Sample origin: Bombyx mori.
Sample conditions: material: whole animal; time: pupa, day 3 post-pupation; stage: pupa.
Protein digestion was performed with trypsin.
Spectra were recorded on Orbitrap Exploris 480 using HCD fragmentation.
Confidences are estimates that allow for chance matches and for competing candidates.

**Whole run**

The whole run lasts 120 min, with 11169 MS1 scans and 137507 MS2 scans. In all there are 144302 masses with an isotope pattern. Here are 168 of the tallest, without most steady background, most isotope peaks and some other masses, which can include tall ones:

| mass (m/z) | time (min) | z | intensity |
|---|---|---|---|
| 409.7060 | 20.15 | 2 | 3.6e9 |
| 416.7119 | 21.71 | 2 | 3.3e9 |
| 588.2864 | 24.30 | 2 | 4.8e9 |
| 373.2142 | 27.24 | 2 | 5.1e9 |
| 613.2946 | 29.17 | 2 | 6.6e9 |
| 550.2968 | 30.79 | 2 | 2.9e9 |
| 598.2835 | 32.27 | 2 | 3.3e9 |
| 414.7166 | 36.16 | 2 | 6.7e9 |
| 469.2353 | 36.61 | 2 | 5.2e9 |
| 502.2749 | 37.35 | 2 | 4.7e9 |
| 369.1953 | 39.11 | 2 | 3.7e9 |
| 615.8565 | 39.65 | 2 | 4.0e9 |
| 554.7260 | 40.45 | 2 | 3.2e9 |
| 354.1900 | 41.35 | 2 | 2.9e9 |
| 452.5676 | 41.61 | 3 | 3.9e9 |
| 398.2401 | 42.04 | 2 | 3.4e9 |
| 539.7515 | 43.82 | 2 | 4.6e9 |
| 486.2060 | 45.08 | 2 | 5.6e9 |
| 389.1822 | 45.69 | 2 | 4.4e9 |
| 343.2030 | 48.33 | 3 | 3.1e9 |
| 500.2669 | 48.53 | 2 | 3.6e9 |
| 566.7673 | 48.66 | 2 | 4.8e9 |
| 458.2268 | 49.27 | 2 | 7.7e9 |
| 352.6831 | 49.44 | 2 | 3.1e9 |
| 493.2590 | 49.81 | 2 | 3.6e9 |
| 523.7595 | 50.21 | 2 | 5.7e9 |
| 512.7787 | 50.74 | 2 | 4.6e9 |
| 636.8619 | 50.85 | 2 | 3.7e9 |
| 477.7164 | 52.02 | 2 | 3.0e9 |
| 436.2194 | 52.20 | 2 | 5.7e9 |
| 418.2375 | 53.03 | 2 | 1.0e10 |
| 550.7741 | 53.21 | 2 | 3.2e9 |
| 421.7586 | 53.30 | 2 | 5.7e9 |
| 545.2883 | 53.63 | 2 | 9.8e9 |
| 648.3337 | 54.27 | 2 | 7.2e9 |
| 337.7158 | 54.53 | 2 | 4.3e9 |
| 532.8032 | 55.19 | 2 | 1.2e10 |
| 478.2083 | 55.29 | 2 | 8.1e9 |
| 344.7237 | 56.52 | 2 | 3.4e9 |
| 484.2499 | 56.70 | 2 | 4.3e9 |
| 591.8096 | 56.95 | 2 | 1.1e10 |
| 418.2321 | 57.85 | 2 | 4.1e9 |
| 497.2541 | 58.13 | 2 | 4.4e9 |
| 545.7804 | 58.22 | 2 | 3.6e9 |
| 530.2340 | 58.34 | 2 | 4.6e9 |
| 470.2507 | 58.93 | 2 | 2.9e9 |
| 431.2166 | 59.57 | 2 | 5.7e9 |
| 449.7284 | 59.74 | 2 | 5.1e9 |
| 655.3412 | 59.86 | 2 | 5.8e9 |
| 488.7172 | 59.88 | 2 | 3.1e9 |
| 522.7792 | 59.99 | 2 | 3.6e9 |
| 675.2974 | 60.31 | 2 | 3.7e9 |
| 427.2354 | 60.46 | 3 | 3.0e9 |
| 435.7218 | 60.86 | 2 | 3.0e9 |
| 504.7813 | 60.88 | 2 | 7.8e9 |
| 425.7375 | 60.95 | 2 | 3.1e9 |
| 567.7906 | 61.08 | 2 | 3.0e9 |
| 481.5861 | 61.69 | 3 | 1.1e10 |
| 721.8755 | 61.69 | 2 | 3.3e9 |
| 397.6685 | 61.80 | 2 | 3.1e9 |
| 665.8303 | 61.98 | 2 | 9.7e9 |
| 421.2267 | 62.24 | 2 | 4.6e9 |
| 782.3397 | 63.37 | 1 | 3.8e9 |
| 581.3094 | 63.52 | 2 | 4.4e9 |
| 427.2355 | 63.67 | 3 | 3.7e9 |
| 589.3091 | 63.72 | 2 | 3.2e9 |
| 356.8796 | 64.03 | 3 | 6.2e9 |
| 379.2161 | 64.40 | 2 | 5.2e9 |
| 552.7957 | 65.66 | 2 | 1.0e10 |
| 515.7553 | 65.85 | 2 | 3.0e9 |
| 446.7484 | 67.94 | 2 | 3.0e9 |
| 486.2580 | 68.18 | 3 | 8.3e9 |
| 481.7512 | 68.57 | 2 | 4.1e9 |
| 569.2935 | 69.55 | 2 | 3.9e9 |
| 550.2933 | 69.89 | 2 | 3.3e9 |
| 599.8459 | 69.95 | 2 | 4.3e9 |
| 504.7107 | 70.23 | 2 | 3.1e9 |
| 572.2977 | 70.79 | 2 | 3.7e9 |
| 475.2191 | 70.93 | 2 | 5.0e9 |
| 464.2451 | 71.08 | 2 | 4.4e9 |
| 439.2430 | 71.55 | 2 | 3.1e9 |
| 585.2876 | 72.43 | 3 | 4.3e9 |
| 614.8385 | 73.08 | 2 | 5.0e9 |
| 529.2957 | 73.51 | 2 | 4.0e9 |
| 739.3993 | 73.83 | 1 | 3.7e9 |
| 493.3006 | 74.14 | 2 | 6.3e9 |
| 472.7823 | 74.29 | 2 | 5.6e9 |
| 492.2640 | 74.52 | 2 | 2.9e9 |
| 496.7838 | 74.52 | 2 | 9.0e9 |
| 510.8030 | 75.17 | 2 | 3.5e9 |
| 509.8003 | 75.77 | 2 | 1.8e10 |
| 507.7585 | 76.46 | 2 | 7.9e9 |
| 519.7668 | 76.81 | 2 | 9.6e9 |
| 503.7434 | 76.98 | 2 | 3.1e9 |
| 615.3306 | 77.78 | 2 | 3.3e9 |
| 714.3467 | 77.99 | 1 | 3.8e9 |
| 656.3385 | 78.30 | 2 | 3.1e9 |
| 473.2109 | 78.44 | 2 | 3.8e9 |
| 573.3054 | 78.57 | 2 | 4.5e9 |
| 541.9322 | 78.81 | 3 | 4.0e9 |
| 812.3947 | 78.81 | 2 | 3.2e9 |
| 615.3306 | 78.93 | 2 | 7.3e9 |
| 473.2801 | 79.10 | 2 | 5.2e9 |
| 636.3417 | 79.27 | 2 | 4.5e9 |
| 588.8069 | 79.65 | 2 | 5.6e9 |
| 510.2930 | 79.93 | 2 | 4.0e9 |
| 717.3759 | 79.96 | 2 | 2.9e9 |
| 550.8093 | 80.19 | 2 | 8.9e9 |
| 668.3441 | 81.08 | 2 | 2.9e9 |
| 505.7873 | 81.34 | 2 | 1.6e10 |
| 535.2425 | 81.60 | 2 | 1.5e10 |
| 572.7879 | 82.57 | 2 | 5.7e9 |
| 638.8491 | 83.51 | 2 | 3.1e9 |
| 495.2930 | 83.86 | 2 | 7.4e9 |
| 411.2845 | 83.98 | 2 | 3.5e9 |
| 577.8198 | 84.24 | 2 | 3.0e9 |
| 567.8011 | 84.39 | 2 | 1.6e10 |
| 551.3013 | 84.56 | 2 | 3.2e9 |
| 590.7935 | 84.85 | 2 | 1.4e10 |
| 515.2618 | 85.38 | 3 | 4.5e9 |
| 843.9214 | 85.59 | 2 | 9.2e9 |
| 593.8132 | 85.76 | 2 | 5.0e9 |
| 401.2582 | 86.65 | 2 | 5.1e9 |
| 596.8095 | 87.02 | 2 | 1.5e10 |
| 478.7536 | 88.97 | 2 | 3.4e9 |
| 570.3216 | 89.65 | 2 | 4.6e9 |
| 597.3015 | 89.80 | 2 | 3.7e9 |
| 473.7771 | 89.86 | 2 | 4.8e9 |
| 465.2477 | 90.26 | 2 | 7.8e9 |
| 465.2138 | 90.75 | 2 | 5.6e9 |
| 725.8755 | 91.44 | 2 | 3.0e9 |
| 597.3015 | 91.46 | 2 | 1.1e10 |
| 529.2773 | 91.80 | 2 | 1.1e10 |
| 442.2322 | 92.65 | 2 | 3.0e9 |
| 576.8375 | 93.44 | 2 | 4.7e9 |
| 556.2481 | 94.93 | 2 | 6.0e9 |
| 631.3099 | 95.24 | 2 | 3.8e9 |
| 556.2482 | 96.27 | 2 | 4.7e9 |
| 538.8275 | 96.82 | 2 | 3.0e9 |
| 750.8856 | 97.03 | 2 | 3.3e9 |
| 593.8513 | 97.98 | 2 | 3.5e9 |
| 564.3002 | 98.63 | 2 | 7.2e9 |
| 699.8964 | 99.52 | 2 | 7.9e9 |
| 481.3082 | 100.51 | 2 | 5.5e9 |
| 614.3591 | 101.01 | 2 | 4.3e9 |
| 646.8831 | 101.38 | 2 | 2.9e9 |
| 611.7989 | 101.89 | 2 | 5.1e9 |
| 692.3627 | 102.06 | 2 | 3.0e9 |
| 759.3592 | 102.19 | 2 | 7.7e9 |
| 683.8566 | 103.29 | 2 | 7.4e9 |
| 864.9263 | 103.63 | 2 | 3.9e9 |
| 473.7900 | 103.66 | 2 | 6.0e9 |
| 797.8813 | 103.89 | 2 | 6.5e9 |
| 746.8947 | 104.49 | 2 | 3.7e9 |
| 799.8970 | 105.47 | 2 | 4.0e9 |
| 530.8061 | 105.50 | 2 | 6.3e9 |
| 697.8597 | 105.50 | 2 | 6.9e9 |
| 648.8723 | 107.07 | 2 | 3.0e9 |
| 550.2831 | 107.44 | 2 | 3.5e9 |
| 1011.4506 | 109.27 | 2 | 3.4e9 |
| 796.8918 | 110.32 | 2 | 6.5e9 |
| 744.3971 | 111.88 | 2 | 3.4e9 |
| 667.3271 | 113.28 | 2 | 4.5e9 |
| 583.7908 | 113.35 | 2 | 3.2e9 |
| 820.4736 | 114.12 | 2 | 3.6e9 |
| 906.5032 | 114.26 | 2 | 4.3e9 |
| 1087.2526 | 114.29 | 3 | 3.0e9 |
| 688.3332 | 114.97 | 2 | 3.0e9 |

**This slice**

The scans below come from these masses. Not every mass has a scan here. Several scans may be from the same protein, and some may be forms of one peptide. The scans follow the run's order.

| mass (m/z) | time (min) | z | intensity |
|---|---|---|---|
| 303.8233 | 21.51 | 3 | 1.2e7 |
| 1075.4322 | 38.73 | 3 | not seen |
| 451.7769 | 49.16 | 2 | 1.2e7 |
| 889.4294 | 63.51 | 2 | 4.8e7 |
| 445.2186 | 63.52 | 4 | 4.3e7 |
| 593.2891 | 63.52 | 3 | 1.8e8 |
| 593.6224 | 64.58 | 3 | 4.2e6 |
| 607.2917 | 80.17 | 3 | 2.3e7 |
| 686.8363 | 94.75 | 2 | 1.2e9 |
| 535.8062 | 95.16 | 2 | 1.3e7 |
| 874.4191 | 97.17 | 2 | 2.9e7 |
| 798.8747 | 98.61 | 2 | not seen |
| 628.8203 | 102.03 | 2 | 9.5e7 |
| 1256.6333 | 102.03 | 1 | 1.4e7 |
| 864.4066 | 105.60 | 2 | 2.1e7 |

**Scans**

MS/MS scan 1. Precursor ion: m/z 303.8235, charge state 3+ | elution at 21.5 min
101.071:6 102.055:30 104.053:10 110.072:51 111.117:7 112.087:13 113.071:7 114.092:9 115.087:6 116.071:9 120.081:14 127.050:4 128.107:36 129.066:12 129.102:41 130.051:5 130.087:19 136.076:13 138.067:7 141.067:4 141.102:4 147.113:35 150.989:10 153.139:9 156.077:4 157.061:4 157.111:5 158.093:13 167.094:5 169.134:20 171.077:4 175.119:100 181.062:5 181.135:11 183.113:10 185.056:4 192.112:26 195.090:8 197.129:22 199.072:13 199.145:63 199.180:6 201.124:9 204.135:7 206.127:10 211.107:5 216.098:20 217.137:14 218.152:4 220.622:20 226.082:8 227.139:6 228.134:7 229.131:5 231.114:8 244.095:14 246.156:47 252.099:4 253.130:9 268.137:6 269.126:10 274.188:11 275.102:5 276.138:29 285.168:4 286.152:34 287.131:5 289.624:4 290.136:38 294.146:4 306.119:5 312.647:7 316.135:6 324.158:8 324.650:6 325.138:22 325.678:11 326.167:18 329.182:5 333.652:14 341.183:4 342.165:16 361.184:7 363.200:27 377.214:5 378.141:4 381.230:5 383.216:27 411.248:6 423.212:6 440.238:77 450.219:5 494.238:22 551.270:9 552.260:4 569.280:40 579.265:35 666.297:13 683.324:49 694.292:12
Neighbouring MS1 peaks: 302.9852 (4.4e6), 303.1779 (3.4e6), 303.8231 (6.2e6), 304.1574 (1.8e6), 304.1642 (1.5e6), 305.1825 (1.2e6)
Peaks accounted for: none made
Rank 1: not identified

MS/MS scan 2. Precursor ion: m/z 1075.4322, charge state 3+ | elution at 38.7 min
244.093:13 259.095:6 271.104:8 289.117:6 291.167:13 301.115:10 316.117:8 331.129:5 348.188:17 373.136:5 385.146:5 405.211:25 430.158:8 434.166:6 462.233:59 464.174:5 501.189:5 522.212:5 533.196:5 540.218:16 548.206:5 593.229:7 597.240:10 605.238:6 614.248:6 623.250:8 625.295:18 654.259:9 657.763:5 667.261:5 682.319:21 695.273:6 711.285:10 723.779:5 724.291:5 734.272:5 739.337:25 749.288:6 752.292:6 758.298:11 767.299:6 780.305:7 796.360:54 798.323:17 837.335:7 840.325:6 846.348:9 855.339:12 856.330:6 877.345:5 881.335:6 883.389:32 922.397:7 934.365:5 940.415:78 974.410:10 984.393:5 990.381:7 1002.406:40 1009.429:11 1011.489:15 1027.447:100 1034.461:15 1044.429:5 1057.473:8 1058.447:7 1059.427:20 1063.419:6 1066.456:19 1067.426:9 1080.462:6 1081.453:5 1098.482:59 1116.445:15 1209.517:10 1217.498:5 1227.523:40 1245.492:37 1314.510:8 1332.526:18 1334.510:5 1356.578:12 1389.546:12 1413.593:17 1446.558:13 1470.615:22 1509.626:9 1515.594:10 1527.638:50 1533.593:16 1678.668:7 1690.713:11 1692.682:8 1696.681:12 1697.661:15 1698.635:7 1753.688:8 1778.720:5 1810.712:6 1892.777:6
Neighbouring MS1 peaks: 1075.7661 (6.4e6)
Peaks accounted for: none made
Rank 1: unknown

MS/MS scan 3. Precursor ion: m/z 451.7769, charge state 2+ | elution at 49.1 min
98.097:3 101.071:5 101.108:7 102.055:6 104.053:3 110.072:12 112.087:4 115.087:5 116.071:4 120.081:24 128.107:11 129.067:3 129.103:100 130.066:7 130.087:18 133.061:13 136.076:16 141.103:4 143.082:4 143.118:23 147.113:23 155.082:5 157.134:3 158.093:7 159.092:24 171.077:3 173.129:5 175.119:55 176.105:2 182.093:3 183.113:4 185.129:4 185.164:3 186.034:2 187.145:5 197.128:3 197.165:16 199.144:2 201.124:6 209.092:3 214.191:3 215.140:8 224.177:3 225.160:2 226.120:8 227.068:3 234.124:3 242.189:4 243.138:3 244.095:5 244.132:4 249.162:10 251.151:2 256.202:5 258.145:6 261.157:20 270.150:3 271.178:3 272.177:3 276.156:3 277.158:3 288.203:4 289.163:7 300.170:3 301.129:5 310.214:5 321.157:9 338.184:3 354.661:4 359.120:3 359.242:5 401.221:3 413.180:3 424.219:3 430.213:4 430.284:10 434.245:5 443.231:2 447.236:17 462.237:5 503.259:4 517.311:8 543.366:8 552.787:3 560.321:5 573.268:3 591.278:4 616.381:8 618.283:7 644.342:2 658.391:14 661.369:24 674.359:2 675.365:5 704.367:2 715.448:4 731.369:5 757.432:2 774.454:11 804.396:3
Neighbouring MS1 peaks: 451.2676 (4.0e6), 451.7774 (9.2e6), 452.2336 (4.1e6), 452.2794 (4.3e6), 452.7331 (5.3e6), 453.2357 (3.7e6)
Peaks accounted for:
ion	m/z
y1+ +K	147.113
y2+ +N	261.157
y3+ +W	447.236
y4+ +L	560.321
y5+ +T	661.369
y6+ +I	774.454
b2+ +KI	242.189
y1-H2O+	129.103
y1-NH3+	130.087
y2-NH3+	244.132
y3-NH3+	430.213
y5-NH3+	644.342
y6-NH3+	757.432
b2-H2O+	224.177
b2-NH3+	225.160
a1+	101.108
a2+	214.191
internal TLW	401.221
W immonium	159.092
Rank 1: KITLWNK (prob. 0.99)

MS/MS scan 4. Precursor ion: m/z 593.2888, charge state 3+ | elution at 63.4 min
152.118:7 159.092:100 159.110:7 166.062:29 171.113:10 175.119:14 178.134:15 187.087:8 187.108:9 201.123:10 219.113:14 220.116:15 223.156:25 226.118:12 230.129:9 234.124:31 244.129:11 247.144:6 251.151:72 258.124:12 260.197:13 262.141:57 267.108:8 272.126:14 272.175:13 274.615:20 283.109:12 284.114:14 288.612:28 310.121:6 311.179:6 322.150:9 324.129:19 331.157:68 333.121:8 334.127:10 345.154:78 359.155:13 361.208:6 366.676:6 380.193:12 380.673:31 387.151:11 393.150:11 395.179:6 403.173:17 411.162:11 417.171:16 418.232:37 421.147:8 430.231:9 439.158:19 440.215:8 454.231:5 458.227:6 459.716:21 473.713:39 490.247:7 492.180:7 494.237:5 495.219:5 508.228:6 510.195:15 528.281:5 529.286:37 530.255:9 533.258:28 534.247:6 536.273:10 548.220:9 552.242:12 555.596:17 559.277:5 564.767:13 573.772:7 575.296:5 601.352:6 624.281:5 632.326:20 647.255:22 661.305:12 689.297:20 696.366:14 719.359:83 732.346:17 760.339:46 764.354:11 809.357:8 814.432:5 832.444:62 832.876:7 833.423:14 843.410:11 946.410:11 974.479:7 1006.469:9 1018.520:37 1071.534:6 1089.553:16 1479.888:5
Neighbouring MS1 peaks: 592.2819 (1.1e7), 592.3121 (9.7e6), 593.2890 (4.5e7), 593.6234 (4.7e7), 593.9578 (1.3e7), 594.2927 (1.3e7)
Peaks accounted for:
ion	m/z
y2+ +DK	262.141
y3+ +V	361.208
y4+ +G	418.232
y5+ +D	533.258
y6+ +V	632.326
y7+ +S	719.359
y8+ +L	832.444
y9+ +W	1018.520
y10+ +A	1089.553
y14++	764.354
y15+++ +H	555.596
b2+ +LH	251.151
b3+ +E	380.193
b4+ +D	495.219
b5+ +G	552.242
b6+ +H	689.297
b6++	345.154
b7+ +A	760.339
b7++	380.673
b8+ +W	946.410
b8++	473.713
b9++ +L	530.255
b10++ +S	573.772
y2-H2O+	244.129
y5-H2O++	258.124
y8-H2O+	814.432
y10-H2O++	536.273
b10-H2O++	564.767
a2+	223.156
a6+	661.305
a7+	732.346
internal SV	187.108
internal LS	201.123
internal HE	267.108
internal VDG	272.126
internal SVDG	359.155
internal DGVD	387.151
internal HEDG	439.158
W immonium	159.092
Rank 1: LHEDGHAWLSVDGVDK (prob. 0.99)

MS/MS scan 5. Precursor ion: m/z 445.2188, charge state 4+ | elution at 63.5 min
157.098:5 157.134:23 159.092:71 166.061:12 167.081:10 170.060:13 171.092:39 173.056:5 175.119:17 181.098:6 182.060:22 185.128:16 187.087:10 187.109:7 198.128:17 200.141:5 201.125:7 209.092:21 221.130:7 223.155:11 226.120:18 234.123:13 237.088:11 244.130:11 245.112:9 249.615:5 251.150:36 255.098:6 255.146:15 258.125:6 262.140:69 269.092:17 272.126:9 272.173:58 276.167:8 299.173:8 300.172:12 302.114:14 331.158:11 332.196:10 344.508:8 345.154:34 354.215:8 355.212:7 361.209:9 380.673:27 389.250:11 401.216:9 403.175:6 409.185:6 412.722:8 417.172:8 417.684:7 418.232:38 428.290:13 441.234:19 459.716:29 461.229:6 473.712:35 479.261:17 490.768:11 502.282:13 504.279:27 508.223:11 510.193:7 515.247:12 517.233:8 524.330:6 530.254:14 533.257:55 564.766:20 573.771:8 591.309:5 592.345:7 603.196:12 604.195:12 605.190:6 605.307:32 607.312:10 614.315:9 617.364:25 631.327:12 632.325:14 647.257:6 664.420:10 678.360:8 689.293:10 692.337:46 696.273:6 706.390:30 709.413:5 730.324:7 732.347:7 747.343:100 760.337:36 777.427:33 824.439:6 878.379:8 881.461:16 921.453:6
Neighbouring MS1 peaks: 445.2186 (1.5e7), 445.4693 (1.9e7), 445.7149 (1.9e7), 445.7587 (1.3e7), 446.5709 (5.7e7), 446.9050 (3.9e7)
The same neutral mass as scan 4, in a different charge state and at about the same time. Recurring here: scan 4's b8++, b9++, b10++, y2+, y3+, y4+, y5+ and y6+.
Peaks accounted for:
ion	m/z
y2+ +DK	262.140
y3+ +V	361.209
y4+ +G	418.232
y5+ +D	533.257
y6+ +V	632.325
b2+ +LH	251.150
b6++	345.154
b7+ +A	760.337
b7++	380.673
b8++ +W	473.712
b9++ +L	530.254
b10++ +S	573.771
y2-H2O+	244.130
y2-NH3+	245.112
y5-H2O+	515.247
y5-H2O++	258.125
y6-H2O+	614.315
b10-H2O++	564.766
a2+	223.155
a7+	732.347
internal VDG	272.126
W immonium	159.092
Rank 1: LHEDGHAWLSVDGVDK (prob. 0.99)

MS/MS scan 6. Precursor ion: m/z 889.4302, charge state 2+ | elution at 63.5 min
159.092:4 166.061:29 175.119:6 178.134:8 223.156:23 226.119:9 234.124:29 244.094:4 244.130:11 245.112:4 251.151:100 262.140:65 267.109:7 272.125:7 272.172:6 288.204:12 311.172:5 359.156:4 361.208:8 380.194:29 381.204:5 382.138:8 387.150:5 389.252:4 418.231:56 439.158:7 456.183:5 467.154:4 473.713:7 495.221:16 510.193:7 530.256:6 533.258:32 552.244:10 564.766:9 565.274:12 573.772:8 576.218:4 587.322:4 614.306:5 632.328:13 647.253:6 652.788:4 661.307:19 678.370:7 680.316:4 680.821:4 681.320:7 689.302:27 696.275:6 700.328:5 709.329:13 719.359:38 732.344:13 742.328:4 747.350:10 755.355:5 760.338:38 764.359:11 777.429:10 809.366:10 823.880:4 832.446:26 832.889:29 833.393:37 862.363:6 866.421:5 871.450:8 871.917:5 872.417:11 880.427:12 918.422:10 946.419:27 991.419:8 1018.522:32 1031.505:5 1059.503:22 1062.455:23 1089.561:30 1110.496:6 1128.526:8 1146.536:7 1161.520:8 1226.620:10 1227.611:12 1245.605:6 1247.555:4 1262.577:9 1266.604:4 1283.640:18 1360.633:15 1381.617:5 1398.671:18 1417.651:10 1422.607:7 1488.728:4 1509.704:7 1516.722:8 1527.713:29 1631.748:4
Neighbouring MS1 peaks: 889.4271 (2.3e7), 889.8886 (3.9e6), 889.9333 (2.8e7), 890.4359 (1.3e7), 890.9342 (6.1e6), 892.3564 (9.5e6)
Same neutral mass as scan 5, in a different charge state and at about the same time. Shared peaks include scan 5's b8++, b9++, b10++, y2+, y3+, y4+, y5+ and y6+.
Peaks accounted for:
ion	m/z
y2+ +DK	262.140
y3+ +V	361.208
y4+ +G	418.231
y5+ +D	533.258
y6+ +V	632.328
y7+ +S	719.359
y8+ +L	832.446
y9+ +W	1018.522
y10+ +A	1089.561
y11+ +H	1226.620
y12+ +G	1283.640
y13+ +D	1398.671
y14+ +E	1527.713
y14++	764.359
y15++ +H	832.889
b2+ +LH	251.151
b3+ +E	380.194
b4+ +D	495.221
b5+ +G	552.244
b6+ +H	689.302
b7+ +A	760.338
b8+ +W	946.419
b8++	473.713
b9+ +L	1059.503
b9++	530.256
b10+ +S	1146.536
b10++	573.772
b11+ +V	1245.605
b12+ +D	1360.633
b12++	680.821
b13+ +G	1417.651
b13++	709.329
b14+ +V	1516.722
b15+ +D	1631.748
y2-H2O+	244.130
y2-NH3+	245.112
y12-NH3+	1266.604
y14-H2O+	1509.704
y14-H2O++	755.355
y15-H2O++	823.880
b7-H2O+	742.328
b10-H2O+	1128.526
b10-H2O++	564.766
b13-H2O++	700.328
a2+	223.156
a6+	661.307
a7+	732.344
a8+	918.422
a9+	1031.505
a14+	1488.728
p-H2O++	880.427
internal HE	267.109
internal VDG	272.125
internal SVDG	359.156
internal HED	382.138
internal DGVD	387.150
internal HEDG	439.158
W immonium	159.092
b12++ iso1	681.320
y15++ iso1	833.393
Rank 1: LHEDGHAWLSVDGVDK (prob. 0.99)

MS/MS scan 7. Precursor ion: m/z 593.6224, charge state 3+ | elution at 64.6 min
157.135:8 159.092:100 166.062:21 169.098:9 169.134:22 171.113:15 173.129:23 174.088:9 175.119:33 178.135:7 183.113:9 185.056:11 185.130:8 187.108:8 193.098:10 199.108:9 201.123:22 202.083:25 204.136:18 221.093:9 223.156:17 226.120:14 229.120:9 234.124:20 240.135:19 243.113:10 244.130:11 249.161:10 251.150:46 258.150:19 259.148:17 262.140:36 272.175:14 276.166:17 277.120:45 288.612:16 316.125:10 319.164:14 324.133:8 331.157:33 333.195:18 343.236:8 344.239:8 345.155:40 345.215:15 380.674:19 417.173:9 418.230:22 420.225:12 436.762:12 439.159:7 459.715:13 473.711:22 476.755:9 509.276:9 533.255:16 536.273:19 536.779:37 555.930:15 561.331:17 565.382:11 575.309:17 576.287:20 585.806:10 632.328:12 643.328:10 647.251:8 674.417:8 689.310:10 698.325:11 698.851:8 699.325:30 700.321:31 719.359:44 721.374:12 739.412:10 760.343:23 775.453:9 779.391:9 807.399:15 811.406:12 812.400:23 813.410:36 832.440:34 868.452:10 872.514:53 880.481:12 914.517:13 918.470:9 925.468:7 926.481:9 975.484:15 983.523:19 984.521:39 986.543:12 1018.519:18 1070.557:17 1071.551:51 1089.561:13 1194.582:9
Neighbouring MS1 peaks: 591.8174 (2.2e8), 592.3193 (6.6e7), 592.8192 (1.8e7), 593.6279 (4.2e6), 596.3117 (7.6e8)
Peaks accounted for:
ion	m/z
y2+ +DK	262.140
y4+ +GV	418.230
y5+ +D	533.255
y6+ +V	632.328
y7+ +S	719.359
y8+ +L	832.440
y9+ +W	1018.519
y10+ +A	1089.561
b2+ +LH	251.150
b6+	689.310
b6++	345.155
b7+ +A	760.343
b7++	380.674
b8++ +W	473.711
y2-H2O+	244.130
y10-H2O+	1071.551
y10-H2O++	536.273
b13-H2O++	700.321
a2+	223.156
internal HEDG	439.159
W immonium	159.092
y10-H2O++ iso1	536.779
Rank 1: LHEDGHAWLSVDGVDK at M+1 (prob. 0.99)

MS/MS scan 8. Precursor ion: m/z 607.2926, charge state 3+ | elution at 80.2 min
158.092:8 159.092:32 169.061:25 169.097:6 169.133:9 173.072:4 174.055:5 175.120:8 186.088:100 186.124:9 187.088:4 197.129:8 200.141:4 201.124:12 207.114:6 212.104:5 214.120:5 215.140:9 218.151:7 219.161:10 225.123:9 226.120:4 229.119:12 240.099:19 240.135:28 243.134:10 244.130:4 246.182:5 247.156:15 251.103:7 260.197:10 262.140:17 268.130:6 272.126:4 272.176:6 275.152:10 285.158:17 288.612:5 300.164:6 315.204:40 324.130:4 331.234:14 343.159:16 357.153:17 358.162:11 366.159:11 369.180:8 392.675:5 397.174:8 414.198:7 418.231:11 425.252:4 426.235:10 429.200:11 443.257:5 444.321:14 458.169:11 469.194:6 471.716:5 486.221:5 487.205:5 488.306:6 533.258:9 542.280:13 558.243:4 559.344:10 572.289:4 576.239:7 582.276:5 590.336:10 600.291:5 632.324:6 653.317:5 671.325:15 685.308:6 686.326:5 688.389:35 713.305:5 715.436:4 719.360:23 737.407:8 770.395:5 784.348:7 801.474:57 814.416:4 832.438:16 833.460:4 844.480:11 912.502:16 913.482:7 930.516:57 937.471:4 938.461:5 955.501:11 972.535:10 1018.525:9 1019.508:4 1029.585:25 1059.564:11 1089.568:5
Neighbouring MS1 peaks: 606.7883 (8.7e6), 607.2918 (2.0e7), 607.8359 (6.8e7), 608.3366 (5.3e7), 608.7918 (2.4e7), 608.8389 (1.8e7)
Against scan 5, the neutral mass is about 42.01 Da heavier. Shared peaks include scan 5's y2+, y4+, y5+ and y6+. Shifted by that mass, divided by the ion's charge: scan 5's b6++ to 366.159.
Peaks accounted for:
ion	m/z
y2+ +DK	262.140
y4+ +GV	418.231
y5+ +D	533.258
y6+ +V	632.324
y7+ +S	719.360
y8+ +L	832.438
y9+ +W	1018.525
y10+ +A	1089.568
b6++	366.159
y2-H2O+	244.130
b2-H2O+	275.152
b5-H2O+	576.239
b6-H2O+	713.305
b6-H2O++	357.153
b7-H2O+	784.348
b7-H2O++	392.675
W immonium	159.092
Rank 1: (ac)-LHEDGHAWLSVDGVDK (prob. 0.85)

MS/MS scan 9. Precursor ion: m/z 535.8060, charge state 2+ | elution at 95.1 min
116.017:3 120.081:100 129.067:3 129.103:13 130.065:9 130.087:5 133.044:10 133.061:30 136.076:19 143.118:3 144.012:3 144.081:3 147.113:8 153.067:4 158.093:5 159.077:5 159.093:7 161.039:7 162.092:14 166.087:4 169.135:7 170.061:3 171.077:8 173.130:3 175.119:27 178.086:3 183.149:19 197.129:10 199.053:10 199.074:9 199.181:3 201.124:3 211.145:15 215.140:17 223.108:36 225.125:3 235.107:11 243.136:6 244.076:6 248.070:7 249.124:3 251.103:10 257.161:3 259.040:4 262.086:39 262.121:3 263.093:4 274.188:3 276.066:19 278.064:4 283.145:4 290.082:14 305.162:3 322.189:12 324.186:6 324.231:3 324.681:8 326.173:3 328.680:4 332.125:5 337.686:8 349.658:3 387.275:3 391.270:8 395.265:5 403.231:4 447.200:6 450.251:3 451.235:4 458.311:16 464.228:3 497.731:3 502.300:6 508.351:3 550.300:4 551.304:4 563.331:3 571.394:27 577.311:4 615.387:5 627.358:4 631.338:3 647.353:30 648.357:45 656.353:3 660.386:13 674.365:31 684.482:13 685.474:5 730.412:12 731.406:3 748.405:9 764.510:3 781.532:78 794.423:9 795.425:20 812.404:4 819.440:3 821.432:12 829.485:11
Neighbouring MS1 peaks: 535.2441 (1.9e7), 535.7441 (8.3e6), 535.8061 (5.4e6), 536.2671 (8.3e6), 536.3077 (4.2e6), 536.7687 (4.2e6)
Peaks accounted for:
ion	m/z
y1+ +R	175.119
y2+ +V	274.188
y3+ +L	387.275
y4+ +A	458.311
y5+ +L	571.394
y6+ +L	684.482
y7+ +P	781.532
y7++	391.270
b2+ +C(cam)E	290.082
y1-NH3+	158.093
y2-NH3+	257.161
y7-NH3+	764.510
a1+	133.044
a2+	262.086
internal PLL	324.231
internal PLLA	395.265
internal PLLAL	508.351
Rank 1: C(cam)EPLLALVR (prob. 0.99)
Probable second peptide in the scan: DC(cam)FPVEFR, charge 2, m/z 535.24; its peaks: b2+ 276.066, y2+ 322.189, y3+ 451.235, y4+ 550.300, y5+ 647.353, y6+ 794.423

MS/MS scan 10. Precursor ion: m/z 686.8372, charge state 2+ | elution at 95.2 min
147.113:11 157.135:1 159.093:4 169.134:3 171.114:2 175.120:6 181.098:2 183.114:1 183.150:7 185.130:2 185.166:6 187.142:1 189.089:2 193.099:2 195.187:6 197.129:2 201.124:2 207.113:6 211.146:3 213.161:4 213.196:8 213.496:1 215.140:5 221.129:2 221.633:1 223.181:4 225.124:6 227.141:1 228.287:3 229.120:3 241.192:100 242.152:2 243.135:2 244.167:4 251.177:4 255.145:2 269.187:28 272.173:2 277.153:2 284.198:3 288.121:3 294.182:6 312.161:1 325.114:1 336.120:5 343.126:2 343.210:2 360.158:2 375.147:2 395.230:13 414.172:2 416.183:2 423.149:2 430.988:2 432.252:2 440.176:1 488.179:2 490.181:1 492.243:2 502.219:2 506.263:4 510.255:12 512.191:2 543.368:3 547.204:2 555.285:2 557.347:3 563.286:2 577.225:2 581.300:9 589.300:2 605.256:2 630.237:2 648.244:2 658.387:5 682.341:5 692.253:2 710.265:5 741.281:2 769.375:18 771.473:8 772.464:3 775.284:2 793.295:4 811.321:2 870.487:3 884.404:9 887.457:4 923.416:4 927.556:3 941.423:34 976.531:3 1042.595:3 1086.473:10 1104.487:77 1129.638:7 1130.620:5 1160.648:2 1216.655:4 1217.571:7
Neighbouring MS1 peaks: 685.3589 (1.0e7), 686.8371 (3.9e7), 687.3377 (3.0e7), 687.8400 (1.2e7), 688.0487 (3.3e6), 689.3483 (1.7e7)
Peaks accounted for: none made
Rank 1: no confident match

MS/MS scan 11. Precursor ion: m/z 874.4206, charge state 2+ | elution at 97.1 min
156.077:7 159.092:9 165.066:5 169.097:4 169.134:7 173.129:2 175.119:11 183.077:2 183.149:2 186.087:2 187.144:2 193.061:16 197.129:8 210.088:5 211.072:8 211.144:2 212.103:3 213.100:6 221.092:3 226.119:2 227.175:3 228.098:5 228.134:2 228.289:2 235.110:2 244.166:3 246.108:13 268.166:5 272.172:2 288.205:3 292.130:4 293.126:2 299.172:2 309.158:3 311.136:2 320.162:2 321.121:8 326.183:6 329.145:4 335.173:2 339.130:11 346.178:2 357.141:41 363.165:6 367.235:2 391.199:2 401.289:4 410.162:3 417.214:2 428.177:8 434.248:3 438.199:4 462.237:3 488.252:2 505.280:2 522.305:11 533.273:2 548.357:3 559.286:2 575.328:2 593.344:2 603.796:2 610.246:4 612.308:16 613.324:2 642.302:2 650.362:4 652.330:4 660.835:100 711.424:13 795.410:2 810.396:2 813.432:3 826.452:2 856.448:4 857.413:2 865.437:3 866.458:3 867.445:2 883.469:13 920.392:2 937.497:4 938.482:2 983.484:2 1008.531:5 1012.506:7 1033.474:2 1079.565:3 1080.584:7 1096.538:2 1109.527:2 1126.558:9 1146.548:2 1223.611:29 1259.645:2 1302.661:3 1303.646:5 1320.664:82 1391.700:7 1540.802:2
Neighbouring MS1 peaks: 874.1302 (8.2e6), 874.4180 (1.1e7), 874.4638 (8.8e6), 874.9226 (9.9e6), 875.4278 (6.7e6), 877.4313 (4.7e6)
Peaks accounted for:
ion	m/z
y1+ +R	175.119
y2+ +L	288.205
y3+ +L	401.289
y4+ +F	548.357
y5+ +Y	711.424
y6+ +D	826.452
y7+ +G	883.469
y8+ +E	1012.506
y9+ +N	1126.558
y10+ +P	1223.611
y10++	612.308
y11+ +P	1320.664
y11++	660.835
y12+ +A	1391.700
b3+ +(ac)-EGQ	357.141
b4+ +A	428.177
y9-NH3+	1109.527
y10-NH3++	603.796
y11-H2O+	1302.661
y11-NH3+	1303.646
b2-H2O+	211.072
b3-H2O+	339.130
a3+	329.145
internal AP	169.097
internal GQ	186.087
internal PN	212.103
internal LL	227.175
internal PPN	309.158
internal PPNE	438.199
internal PPNEGD	610.246
Rank 1: (ac)-EGQAPPNEGDYFLLR (prob. 0.85)

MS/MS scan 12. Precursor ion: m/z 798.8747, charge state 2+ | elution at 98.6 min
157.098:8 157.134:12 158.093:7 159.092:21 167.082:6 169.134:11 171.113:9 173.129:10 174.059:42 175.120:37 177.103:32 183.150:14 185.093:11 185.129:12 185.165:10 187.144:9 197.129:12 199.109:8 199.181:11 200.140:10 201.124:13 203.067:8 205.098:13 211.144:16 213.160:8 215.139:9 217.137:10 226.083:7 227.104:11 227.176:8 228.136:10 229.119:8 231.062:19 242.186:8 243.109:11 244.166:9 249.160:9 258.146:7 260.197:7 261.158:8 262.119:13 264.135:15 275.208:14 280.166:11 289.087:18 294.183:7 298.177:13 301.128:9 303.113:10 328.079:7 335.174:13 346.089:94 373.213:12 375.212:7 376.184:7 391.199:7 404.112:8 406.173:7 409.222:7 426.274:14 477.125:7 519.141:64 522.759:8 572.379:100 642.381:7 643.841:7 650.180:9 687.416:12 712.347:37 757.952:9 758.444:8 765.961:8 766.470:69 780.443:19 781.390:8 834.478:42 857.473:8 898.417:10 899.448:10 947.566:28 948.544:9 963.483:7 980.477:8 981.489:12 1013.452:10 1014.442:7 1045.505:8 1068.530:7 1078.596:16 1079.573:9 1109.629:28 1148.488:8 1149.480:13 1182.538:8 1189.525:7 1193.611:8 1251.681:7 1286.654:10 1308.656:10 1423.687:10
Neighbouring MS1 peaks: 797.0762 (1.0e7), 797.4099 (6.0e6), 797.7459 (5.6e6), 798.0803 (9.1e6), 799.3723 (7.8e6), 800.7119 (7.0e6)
Peaks accounted for:
ion	m/z
y2+ +KK	275.208
y5+ +PSL	572.379
y6+ +D	687.416
y7+ +F	834.478
y8+ +I	947.566
y9+ +M	1078.596
y10+ +D	1193.611
y11+ +D	1308.656
y12+ +D	1423.687
y12++	712.347
b1+ +(ac)-M	174.059
b2+ +D	289.087
b3+ +D	404.112
b4+ +D	519.141
b5+ +M	650.180
y7-NH3++	409.222
internal PSL-H2O	280.166
internal PSL	298.177
internal DDD	346.089
internal PSLK	426.274
Rank 1: (ac)-MDDDMIFDPSLKK (prob. 0.90)

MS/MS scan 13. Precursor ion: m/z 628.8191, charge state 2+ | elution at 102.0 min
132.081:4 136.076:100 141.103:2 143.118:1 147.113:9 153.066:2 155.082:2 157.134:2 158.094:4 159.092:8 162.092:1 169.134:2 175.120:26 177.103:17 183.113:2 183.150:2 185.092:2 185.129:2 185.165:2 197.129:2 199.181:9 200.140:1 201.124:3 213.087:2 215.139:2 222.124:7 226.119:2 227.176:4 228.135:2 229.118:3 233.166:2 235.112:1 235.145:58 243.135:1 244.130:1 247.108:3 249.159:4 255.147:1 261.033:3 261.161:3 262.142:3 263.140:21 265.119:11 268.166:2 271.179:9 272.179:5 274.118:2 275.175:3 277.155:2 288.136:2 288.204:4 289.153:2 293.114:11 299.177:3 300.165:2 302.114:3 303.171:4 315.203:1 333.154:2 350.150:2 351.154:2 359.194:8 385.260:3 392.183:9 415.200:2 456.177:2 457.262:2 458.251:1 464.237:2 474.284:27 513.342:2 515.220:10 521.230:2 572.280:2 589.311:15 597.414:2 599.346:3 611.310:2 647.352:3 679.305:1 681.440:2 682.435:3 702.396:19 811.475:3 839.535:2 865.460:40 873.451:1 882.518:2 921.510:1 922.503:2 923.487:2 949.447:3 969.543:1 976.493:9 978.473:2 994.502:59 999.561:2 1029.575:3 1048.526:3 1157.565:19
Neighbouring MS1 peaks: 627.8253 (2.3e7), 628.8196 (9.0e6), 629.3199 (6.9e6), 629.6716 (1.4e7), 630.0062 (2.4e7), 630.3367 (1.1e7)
Peaks accounted for:
ion	m/z
y1+ +R	175.120
y2+ +I	288.204
y3+ +W	474.284
y4+ +D	589.311
y5+ +L	702.396
y6+ +Y	865.460
y7+ +E	994.502
y8+ +Y	1157.565
b2+ +VY	263.140
b3+ +E	392.183
y1-NH3+	158.094
y2-NH3+	271.179
y3-NH3+	457.262
y4-NH3+	572.280
y7-H2O+	976.493
a2+	235.145
internal LD-CO	201.124
internal LD	229.118
internal YL-CO	249.159
internal YE-CO	265.119
internal DW-CO	274.118
internal YL	277.155
internal YE	293.114
internal DW	302.114
internal LDW	415.200
internal YEY	456.177
Y immonium	136.076
W immonium	159.092
Rank 1: VYEYLDWIR (prob. 0.99)

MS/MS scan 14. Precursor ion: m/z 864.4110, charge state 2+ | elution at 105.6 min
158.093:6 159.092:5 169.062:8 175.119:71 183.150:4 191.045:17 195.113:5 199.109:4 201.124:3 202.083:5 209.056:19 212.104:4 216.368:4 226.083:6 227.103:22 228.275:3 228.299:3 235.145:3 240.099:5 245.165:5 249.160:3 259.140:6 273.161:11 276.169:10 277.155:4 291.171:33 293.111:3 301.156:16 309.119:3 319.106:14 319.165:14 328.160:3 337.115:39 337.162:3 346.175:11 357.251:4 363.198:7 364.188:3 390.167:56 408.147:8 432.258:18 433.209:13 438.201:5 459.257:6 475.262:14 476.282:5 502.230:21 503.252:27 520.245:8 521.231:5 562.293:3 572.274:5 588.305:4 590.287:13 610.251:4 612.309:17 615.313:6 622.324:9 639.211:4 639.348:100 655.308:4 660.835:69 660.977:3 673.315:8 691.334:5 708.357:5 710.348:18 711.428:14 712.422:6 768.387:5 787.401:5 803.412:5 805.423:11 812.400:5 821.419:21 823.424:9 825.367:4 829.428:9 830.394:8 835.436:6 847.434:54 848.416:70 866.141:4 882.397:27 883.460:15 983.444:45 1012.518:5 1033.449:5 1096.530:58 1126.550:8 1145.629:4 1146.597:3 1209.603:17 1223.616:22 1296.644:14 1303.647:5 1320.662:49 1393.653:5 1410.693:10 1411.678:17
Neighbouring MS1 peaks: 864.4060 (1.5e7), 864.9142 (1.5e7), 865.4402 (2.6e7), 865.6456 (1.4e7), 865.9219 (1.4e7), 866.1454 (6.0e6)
Relative to scan 11, the neutral mass is about 20.02 Da lighter. Recurring here: that scan's y5+, y7+, y8+, y9+, y10+, y10++, y11+ and y11++. Moved by the same mass: that scan's b3+ to 337.115, b4+ to 408.147.
Peaks accounted for:
ion	m/z
y1+ +R	175.119
y5+	711.428
y7+ +GD	883.460
y8+ +E	1012.518
y9+ +N	1126.550
y10+ +P	1223.616
y10++	612.309
y11+ +P	1320.662
y11++	660.835
b2+ +E(na)G	209.056
b3+ +Q	337.115
b4+ +A	408.147
y1-NH3+	158.093
y11-NH3+	1303.647
b2-H2O+	191.045
b3-H2O+	319.106
a3+	309.119
internal PPNE	438.201
internal PPNEGD	610.251
Rank 1: EGQAPPNEGDYFLLR, carrying a sodium ion in place of a proton (+21.982 Da) at an undetermined site (prob. 0.90)

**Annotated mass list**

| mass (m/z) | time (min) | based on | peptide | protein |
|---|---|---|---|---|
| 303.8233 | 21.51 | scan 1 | unknown | - |
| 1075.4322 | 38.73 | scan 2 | unknown | - |
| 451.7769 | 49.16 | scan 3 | KITLWNK | CLIP domain-containing serine protease (A0A8R2M912) |
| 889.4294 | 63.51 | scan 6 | LHEDGHAWLSVDGVDK | Hemolin (A0A8R2R804) |
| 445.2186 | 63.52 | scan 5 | LHEDGHAWLSVDGVDK | Hemolin (A0A8R2R804) |
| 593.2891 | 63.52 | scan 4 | LHEDGHAWLSVDGVDK | Hemolin (A0A8R2R804) |
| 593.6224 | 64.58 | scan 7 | LHEDGHAWLSVDGVDK at M+1 | Hemolin (A0A8R2R804) |
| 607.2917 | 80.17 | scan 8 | (ac)-LHEDGHAWLSVDGVDK | Hemolin (A0A8R2R804) |
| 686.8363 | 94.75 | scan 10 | unknown | - |
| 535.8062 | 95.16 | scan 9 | C(cam)EPLLALVR | CLIP domain-containing serine protease (A0A8R2M912) |
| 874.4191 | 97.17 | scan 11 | (ac)-EGQAPPNEGDYFLLR | Hemolin (A0A8R2R804) |
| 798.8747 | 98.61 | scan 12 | (ac)-MDDDMIFDPSLKK | Eukaryotic translation initiation factor 2 subunit 2 (Q0ZB78) |
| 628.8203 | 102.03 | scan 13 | VYEYLDWIR | CLIP domain-containing serine protease (A0A8R2M912) |
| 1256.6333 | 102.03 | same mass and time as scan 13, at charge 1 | VYEYLDWIR | CLIP domain-containing serine protease (A0A8R2M912) |
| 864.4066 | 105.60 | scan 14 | EGQAPPNEGDYFLLR with a sodium ion in place of a proton (+21.982 Da) (unlocalised) | Hemolin (A0A8R2R804) |

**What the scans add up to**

- Scans 3, 9 and 13: 3 peptides of CLIP domain-containing serine protease (A0A8R2M912). These scans cover residues 64-72, 383-389 and 443-451 of its 456 residues.
- Scans 4, 5, 6, 7, 8, 11 and 14: 2 peptides of Hemolin (A0A8R2R804). These scans cover residues 4094-4108 and 4145-4160 of its 4228 residues.